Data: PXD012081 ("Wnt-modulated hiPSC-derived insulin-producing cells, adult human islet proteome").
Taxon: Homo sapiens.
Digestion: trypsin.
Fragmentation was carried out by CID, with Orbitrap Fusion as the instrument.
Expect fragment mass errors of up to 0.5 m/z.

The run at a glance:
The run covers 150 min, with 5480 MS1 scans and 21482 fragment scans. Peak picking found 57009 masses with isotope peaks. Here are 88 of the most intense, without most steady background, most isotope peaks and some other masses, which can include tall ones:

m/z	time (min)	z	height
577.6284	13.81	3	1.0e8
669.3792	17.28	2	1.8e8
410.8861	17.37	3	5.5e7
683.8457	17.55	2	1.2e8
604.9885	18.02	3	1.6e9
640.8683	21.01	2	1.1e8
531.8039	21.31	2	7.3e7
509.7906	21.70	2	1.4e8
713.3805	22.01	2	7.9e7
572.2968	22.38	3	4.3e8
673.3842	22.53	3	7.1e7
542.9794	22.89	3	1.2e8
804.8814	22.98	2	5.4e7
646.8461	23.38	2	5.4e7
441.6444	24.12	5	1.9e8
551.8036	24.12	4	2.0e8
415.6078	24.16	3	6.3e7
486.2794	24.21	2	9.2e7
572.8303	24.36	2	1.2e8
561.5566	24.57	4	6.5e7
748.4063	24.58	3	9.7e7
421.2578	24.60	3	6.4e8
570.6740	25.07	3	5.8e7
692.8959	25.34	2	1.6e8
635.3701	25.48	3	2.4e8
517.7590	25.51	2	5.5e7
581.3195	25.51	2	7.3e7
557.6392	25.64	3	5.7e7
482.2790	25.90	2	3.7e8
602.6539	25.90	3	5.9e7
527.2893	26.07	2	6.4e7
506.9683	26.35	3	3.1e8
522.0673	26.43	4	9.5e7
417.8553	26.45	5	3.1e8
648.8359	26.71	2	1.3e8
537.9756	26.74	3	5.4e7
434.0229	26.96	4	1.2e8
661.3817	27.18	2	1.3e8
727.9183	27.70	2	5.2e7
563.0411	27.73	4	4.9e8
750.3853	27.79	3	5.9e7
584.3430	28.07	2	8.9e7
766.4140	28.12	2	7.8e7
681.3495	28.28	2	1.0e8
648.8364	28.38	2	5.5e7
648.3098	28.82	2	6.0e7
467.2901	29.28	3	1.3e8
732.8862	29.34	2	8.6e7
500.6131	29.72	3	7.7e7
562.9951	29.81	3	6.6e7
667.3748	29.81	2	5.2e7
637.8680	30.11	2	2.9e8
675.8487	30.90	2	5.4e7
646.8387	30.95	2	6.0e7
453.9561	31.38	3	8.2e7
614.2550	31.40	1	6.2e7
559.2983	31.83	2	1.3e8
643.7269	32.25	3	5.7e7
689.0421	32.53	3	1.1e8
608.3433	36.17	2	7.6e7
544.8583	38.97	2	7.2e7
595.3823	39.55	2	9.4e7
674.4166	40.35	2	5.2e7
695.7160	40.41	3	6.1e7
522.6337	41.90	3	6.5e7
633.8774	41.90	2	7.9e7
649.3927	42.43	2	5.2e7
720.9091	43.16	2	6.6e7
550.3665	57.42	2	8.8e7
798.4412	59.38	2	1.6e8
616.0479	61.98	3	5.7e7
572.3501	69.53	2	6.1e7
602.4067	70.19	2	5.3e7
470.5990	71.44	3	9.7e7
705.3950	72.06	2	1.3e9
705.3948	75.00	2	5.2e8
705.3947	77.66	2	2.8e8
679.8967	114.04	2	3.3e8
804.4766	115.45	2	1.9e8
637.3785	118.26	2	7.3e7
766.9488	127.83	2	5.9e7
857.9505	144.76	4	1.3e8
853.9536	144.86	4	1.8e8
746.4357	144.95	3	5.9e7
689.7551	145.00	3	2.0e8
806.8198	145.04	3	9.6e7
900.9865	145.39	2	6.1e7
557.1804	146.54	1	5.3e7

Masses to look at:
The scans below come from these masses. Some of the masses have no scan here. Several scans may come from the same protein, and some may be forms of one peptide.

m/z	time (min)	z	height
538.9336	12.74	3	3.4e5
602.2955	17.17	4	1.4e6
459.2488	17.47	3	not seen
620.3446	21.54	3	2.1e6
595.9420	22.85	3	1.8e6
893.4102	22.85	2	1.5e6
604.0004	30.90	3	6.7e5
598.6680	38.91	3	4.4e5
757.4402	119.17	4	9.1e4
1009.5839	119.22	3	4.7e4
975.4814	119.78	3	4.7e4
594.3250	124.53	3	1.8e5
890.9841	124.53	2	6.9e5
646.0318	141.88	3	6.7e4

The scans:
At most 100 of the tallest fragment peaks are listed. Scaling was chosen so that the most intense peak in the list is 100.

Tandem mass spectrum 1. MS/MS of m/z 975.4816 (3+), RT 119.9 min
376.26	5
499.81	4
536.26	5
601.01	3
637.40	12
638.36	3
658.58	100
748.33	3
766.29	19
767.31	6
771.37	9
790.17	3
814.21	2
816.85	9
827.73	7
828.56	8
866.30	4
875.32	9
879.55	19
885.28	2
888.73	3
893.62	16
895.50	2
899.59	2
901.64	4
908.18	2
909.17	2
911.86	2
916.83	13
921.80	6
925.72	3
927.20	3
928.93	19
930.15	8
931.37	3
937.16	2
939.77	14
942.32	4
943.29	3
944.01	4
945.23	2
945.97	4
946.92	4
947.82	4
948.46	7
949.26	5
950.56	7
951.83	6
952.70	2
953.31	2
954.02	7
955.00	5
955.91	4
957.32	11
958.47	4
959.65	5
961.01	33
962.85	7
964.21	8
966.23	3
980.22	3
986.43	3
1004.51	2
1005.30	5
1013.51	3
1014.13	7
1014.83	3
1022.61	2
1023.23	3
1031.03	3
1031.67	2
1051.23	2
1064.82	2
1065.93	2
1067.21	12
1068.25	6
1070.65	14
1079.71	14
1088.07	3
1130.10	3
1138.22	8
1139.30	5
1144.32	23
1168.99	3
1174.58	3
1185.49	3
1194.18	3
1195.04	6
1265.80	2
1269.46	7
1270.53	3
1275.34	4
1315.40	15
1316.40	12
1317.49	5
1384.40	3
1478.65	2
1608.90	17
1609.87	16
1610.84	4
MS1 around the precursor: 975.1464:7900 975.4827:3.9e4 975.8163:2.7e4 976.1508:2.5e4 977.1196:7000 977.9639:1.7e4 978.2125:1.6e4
Peptide call: [+229.1629]-RPGEAEEMADPELMASTLETC[+57.0215]K[+229.1629] isolated at M+1 (0.99)
Protein: Nucleolar pre-ribosomal-associated protein 1 (URB1, O60287)
Peak assignments: y1 = 376.26, y2 = 536.26, y3 = 637.40, y4 = 766.29, y5 = 879.55, y7 = 1067.21, y12 = 1608.90, b10 = 1315.40, b10++ = 658.58, b12++ = 771.37, b14++ = 893.62, b15++ = 928.93, b18++ = 1079.71, b19++ = 1144.32, b18-H2O++ = 1070.65, y3 13C = 638.36, y4 13C = 767.31, y7 13C = 1068.25, b10 13C = 1316.40, y12 13C = 1609.87

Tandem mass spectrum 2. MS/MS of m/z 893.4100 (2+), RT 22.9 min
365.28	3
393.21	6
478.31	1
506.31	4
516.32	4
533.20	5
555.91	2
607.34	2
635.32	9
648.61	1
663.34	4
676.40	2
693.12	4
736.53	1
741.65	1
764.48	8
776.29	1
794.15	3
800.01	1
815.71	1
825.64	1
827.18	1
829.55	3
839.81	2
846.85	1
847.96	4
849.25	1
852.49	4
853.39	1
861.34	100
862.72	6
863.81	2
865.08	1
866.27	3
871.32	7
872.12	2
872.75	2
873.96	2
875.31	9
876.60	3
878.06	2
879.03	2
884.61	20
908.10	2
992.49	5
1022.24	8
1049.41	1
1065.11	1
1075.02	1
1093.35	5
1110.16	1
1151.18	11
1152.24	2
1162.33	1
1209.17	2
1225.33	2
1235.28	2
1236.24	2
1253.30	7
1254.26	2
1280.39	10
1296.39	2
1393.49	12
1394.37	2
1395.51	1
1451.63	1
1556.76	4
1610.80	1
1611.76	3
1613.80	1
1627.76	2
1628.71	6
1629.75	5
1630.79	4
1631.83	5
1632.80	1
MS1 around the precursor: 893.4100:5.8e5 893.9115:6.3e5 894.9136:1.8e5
Peptide call: [+229.1629]-YLEENNTC[+57.0215]PTC[+57.0215]R (0.99)
Protein: Polycomb group RING finger protein 3 (PCGF3, Q3KNV8)
Peak assignments: y4 = 533.20, y5 = 693.12, y6 = 794.15, y8 = 1022.24, y9 = 1151.18, y10 = 1280.39, y11 = 1393.49, b1 = 393.21, b2 = 506.31, b3 = 635.32, b4 = 764.48, b6 = 992.49, b7 = 1093.35, b11 = 1611.76, b5-NH3 = 861.34, a1 = 365.28, p-H2O++ = 884.61, y9 13C = 1152.24, y11 13C = 1394.37

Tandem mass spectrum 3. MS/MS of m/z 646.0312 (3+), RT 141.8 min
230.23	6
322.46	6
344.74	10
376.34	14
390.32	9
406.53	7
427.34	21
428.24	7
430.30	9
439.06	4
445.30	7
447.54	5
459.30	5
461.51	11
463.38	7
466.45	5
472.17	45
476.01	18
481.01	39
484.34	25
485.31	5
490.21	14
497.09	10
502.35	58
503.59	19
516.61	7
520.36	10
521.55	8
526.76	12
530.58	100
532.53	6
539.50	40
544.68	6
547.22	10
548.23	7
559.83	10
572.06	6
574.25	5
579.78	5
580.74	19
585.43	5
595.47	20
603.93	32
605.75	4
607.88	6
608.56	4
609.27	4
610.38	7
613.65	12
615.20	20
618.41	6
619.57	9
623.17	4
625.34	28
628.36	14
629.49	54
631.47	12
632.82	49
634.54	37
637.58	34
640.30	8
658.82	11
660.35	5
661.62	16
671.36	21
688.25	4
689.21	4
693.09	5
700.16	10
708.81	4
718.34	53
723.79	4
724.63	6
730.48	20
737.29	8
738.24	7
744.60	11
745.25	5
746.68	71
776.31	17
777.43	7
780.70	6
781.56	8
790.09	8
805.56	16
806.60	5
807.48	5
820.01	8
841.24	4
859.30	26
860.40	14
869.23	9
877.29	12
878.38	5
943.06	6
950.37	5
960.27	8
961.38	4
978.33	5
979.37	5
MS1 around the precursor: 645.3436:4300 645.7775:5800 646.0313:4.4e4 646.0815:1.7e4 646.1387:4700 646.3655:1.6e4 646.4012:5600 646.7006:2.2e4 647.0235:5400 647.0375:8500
Peptide call: not identified

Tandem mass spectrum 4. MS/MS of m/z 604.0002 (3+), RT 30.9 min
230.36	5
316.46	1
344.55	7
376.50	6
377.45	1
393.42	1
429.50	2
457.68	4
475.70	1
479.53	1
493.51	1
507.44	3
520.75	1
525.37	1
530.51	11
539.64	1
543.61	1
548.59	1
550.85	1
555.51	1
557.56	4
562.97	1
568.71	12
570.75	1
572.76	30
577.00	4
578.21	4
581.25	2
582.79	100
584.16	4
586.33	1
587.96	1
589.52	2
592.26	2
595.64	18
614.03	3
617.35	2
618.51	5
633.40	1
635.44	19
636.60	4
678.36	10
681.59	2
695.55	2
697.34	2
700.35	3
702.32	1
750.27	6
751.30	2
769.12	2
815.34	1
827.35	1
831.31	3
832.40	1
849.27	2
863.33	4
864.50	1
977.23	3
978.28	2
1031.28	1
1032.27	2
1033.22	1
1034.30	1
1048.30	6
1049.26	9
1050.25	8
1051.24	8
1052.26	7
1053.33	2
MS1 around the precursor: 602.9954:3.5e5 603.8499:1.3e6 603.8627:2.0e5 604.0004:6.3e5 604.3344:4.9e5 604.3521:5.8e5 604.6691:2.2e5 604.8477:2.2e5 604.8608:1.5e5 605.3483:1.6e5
Peptide call: [+229.1629]-RAVGPSSTQLYM[+15.9949]VR (0.90)
Protein: Cytoplasmic FMR1-interacting protein 1 (CYFIP1, Q7L576)
Peak assignments: y4 = 584.16, y8++ = 507.44, b9++ = 557.56, b10++ = 614.03, b11++ = 695.55, b12++ = 769.12

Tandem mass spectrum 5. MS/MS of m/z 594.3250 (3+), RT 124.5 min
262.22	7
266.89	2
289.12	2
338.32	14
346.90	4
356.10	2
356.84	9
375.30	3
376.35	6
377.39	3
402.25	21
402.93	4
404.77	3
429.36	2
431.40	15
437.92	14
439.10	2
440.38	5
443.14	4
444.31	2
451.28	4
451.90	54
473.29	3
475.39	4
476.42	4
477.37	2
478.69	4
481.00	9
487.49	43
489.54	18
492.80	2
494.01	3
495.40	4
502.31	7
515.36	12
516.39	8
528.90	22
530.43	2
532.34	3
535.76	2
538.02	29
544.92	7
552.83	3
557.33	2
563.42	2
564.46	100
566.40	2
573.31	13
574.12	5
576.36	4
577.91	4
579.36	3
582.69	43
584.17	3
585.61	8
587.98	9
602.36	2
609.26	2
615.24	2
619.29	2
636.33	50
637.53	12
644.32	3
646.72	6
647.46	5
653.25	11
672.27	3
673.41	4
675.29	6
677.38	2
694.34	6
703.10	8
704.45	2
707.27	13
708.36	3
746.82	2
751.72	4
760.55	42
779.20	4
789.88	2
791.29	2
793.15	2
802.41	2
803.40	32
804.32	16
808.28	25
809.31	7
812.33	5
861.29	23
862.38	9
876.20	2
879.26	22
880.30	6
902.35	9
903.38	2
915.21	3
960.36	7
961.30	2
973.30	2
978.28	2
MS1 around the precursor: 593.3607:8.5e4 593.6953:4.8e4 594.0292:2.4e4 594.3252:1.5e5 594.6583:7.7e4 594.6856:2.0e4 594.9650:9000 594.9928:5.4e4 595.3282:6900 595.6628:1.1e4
Peptide call: [+229.1629]-LTAC[+57.0215]QVATAFNLSR (0.99)
Protein: Probable bifunctional dTTP/UTP pyrophosphatase/methyltransferase protein (ASMTL, O95671)
Peak assignments: y2 = 262.22, y3 = 375.30, y5 = 636.33, y6 = 707.27, y7 = 808.28, y7++ = 404.77, y8 = 879.26, y8++ = 440.38, b3 = 515.36, b4 = 675.29, b4++ = 338.32, b5 = 803.40, b6 = 902.35, b6++ = 451.90, b7++ = 487.49, b8++ = 538.02, b9++ = 573.31, b12++ = 760.55, y8-H2O++ = 431.40, b8-H2O++ = 528.90, b9-H2O++ = 564.46, y9++ or y4 = 489.54, y5 13C = 637.53, y6 13C = 708.36, b5 13C = 804.32, y7 13C = 809.31, y8 13C = 880.30, b6 13C = 903.38

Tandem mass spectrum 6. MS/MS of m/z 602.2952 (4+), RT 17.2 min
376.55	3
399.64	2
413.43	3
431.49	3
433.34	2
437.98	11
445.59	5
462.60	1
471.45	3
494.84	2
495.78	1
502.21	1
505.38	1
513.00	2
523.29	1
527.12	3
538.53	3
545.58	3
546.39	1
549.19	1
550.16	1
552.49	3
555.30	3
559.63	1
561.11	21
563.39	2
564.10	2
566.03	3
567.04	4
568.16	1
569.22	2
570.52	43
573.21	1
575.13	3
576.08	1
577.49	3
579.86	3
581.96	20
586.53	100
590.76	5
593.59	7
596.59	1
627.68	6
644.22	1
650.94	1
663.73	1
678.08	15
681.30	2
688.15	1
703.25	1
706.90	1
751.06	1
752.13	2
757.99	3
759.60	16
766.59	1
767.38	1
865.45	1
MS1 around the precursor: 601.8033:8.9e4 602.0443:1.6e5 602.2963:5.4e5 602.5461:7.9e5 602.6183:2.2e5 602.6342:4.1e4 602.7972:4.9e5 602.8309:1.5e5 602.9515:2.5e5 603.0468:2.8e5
Peptide call: [+229.1629]-M[+15.9949]M[+15.9949]NGGHYTYSENRVEK[+229.1629] (0.99)
Protein: Parkinson disease protein 7 (PARK7, Q99497)
Peak assignments: y5++ = 437.98, y9++ = 678.08, y10++ = 759.60, b8++ = 577.49

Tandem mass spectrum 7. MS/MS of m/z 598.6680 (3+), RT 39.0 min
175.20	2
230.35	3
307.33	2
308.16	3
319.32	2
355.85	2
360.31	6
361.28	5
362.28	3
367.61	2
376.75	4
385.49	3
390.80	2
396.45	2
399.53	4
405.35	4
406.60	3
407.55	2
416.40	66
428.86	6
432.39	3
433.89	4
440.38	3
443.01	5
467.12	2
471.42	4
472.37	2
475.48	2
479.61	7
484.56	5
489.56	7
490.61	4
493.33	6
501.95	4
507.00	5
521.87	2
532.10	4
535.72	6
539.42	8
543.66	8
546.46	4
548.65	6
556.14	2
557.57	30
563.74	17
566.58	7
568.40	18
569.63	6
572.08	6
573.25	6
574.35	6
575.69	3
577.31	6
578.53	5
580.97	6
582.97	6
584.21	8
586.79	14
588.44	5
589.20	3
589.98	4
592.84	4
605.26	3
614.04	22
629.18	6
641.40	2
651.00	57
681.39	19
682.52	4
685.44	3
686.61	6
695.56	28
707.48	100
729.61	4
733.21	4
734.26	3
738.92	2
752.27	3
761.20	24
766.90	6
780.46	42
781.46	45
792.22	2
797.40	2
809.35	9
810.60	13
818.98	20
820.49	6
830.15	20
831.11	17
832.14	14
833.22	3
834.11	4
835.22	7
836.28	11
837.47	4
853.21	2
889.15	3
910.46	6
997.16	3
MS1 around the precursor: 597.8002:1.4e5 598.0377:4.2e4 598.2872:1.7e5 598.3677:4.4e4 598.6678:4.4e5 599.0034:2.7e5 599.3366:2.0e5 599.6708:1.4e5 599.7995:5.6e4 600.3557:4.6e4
Against scan 4, the neutral mass is about 16.00 Da lighter. The peaks in common include scan 4's b9++, b10++ and b11++. Moved by the same mass, divided by the ion's charge: scan 4's b12++ to 761.20, y4 to 568.40.
Peptide call: [+229.1629]-RAVGPSSTQLYMVR (0.99)
Protein: Cytoplasmic FMR1-interacting protein 1 (CYFIP1, Q7L576)
Peak assignments: y1 = 175.20, y4 = 568.40, y5 = 681.39, y6 = 809.35, y7 = 910.46, b6 = 797.40, b9++ = 557.57, b10++ = 614.04, b11++ = 695.56, b12++ = 761.20, b13++ = 810.60, b6-NH3 = 780.46, y5 13C = 682.52

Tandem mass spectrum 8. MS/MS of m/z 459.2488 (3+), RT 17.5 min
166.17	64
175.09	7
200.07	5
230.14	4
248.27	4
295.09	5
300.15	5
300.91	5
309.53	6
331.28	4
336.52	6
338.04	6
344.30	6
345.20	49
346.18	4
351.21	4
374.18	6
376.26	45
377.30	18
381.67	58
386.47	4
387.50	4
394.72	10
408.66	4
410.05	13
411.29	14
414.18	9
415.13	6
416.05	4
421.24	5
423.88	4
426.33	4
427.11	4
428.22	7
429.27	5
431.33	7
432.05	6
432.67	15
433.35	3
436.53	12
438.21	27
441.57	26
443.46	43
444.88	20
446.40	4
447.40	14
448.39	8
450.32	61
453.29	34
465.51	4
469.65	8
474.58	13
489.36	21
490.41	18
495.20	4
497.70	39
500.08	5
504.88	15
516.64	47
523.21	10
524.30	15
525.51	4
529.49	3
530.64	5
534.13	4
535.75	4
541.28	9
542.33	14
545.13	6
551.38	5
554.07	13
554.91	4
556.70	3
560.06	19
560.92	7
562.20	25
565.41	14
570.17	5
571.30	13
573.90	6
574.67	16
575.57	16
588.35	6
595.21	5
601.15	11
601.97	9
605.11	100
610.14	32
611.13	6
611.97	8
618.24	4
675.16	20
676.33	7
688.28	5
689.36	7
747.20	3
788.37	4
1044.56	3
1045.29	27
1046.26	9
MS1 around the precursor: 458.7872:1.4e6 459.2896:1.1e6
Peptide call: [+229.1629]-TC[+57.0215]PLSWVQR (0.50) / [+229.1629]-DAQGPDDAK[+229.1629] isolated at M+1 (0.15) / anything else (0.35)
Protein: Disco-interacting protein 2 homolog B (DIP2B, Q9P265), if the peptide is right
Peak assignments (first sequence): y1 = 175.09, y5 = 675.16, y7++ = 443.46, y8++ = 523.21, b1 = 331.28, b1++ = 166.17, y6++ or b5++ = 394.72, y4-NH3 or b3-NH3 = 571.30, p-H2O+++ = 453.29, y5 13C = 676.33

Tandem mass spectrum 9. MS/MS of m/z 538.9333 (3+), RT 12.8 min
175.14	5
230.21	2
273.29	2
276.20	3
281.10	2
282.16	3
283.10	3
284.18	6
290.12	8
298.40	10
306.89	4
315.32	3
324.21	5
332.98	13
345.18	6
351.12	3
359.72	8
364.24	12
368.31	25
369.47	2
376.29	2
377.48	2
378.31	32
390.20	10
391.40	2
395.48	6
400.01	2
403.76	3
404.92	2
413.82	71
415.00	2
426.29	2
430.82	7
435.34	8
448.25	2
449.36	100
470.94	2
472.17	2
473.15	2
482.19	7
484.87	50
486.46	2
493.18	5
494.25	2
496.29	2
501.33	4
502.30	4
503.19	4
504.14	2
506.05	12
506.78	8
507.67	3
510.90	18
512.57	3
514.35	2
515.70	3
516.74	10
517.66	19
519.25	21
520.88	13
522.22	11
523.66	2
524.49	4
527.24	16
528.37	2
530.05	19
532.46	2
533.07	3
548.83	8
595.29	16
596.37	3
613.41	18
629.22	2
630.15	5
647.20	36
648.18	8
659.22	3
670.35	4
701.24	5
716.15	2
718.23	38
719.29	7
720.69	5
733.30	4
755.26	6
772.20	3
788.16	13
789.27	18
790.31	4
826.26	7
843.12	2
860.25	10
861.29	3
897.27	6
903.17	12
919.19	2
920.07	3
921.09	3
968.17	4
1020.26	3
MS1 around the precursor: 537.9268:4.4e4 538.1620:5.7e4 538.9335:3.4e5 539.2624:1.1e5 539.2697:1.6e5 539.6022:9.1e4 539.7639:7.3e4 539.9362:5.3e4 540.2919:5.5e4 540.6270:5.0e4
Peptide call: [+229.1629]-HDLC[+57.0215]AAAQENTR (0.99)
Protein: Stanniocalcin-2 (STC2, O76061)
Peak assignments: y1 = 175.14, y2 = 276.20, y3 = 390.20, y4 = 519.25, y5 = 647.20, y6 = 718.23, y6++ = 359.72, y7 = 789.27, y8 = 860.25, y8++ = 430.82, y9 = 1020.26, y9++ = 510.90, b2 = 482.19, b3 = 595.29, b3++ = 298.40, b4 = 755.26, b4++ = 378.31, b5 = 826.26, b5++ = 413.82, b6 = 897.27, b6++ = 449.36, b7++ = 484.87, b9++ = 613.41, b10++ = 670.35, y5-H2O = 629.22, y5-NH3 = 630.15, y3 13C = 391.40, b3 13C = 596.37, y5 13C = 648.18, y6 13C = 719.29, y7 13C = 790.31, y8 13C = 861.29

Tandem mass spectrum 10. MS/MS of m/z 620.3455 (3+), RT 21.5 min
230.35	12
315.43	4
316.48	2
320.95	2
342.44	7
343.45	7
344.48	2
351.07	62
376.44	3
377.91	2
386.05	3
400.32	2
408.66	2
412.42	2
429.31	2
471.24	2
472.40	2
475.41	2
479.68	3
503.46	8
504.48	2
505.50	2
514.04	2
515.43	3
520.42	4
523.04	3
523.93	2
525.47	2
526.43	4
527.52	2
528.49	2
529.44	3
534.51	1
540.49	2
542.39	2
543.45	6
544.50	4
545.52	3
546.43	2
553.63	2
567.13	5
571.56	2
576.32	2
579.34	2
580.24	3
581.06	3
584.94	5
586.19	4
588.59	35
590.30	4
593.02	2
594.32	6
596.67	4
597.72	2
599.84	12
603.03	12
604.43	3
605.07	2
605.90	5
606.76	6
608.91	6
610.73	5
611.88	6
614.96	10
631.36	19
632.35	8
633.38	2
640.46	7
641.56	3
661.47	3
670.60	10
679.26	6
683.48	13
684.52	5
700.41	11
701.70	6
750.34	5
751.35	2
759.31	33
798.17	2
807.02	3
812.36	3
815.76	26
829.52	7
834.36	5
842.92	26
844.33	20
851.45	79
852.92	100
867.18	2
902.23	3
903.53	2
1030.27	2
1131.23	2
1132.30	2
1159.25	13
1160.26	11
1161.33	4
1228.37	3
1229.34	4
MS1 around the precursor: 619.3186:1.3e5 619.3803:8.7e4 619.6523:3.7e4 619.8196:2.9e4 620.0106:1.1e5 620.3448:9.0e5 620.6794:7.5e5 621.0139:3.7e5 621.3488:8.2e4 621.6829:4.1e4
Peptide call: [+229.1629]-LC[+57.0215]QPSSQEPAK[+229.1629]R (0.99)
Protein: Nucleolar pre-ribosomal-associated protein 1 (URB1, O60287)
Peak assignments: y4 = 700.41, y4++ = 351.07, y5 = 829.52, y7++ = 523.04, y9++ = 614.96, y11++ = 759.31, b2 = 503.46, b3 = 631.36, b11++ = 842.92, y4-NH3 = 683.48, b2 13C = 504.48, b3 13C = 632.35, y4-NH3 13C = 684.52

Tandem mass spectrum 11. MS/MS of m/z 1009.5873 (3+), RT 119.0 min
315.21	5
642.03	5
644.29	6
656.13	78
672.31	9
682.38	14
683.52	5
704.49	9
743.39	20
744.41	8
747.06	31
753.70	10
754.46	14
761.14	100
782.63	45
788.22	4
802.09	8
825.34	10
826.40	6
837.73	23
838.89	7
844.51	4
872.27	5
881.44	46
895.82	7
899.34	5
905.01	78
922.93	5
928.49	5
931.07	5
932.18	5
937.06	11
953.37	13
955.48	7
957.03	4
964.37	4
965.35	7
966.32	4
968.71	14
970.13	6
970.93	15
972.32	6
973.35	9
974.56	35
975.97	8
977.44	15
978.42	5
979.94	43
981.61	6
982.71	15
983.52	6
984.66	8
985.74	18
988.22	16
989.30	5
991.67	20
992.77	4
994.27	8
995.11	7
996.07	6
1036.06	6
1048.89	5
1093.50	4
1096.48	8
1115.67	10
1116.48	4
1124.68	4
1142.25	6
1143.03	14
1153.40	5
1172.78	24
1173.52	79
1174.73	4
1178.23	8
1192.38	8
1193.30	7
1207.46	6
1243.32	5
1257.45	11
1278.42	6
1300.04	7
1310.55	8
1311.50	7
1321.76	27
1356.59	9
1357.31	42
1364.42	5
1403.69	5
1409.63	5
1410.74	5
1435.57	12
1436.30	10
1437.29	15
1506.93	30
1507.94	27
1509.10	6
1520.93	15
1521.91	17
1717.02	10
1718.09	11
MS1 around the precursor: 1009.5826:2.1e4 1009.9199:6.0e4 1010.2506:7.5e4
Peptide call: [+229.1629]-AQGWAPLK[+229.1629]PLPPSAK[+229.1629]DPAQAPQA (0.99)
Protein: Copine-1 (CPNE1, Q99829)
Peak assignments: y3 = 315.21, y7 = 682.38, y12 = 1409.63, y13 = 1506.93, y13++ = 753.70, y15 = 1717.02, y18++ = 1143.03, y19++ = 1178.23, y21++ = 1300.04, b4 = 672.31, b5 = 743.39, b7 = 953.37, b8 = 1310.55, b8++ = 656.13, b9++ = 704.49, b10 = 1520.93, b10++ = 761.14, b14++ = 937.06, b15++ = 1115.67, b16++ = 1173.52, b16+++ = 782.63, b18++ = 1257.45, b19++ = 1321.76, b19+++ = 881.44, b20++ = 1356.59, b20+++ = 905.01, b22+++ = 979.94, y7 13C = 683.52, b5 13C = 744.41, b8 13C = 1311.50, y12 13C = 1410.74, y13 13C = 1507.94, b10 13C = 1521.91, y15 13C = 1718.09

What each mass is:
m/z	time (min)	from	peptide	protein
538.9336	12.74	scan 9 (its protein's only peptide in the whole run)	[+229.1629]-HDLC[+57.0215]AAAQENTR	STC2 (rests on one peptide)
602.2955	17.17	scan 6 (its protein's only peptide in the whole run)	[+229.1629]-M[+15.9949]M[+15.9949]NGGHYTYSENRVEK[+229.1629]	PARK7 (rests on one peptide)
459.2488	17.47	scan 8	[+229.1629]-TC[+57.0215]PLSWVQR (only a guess)	DIP2B, if the peptide is right
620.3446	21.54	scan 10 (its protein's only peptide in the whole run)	[+229.1629]-LC[+57.0215]QPSSQEPAK[+229.1629]R	URB1 (rests on one peptide)
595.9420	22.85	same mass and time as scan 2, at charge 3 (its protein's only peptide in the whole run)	[+229.1629]-YLEENNTC[+57.0215]PTC[+57.0215]R	PCGF3 (rests on one peptide)
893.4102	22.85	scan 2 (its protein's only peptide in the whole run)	[+229.1629]-YLEENNTC[+57.0215]PTC[+57.0215]R	PCGF3 (rests on one peptide)
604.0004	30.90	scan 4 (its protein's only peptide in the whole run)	[+229.1629]-RAVGPSSTQLYM[+15.9949]VR	CYFIP1 (rests on one peptide)
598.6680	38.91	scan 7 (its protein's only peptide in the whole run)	[+229.1629]-RAVGPSSTQLYMVR	CYFIP1 (rests on one peptide)
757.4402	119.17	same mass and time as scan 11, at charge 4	[+229.1629]-AQGWAPLK[+229.1629]PLPPSAK[+229.1629]DPAQAPQA	CPNE1
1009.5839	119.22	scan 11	[+229.1629]-AQGWAPLK[+229.1629]PLPPSAK[+229.1629]DPAQAPQA	CPNE1
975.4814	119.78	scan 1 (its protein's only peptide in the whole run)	[+229.1629]-RPGEAEEMADPELMASTLETC[+57.0215]K[+229.1629] isolated at M+1	URB1 (rests on one peptide)
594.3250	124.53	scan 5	[+229.1629]-LTAC[+57.0215]QVATAFNLSR	ASMTL
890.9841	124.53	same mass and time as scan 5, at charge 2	[+229.1629]-LTAC[+57.0215]QVATAFNLSR	ASMTL
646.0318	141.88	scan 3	no label	-

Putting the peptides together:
- Scans 1 and 10: 2 peptides of Nucleolar pre-ribosomal-associated protein 1 (URB1, O60287). These scans cover residues 1899-1910 and 2035-2056 of its 2271 residues.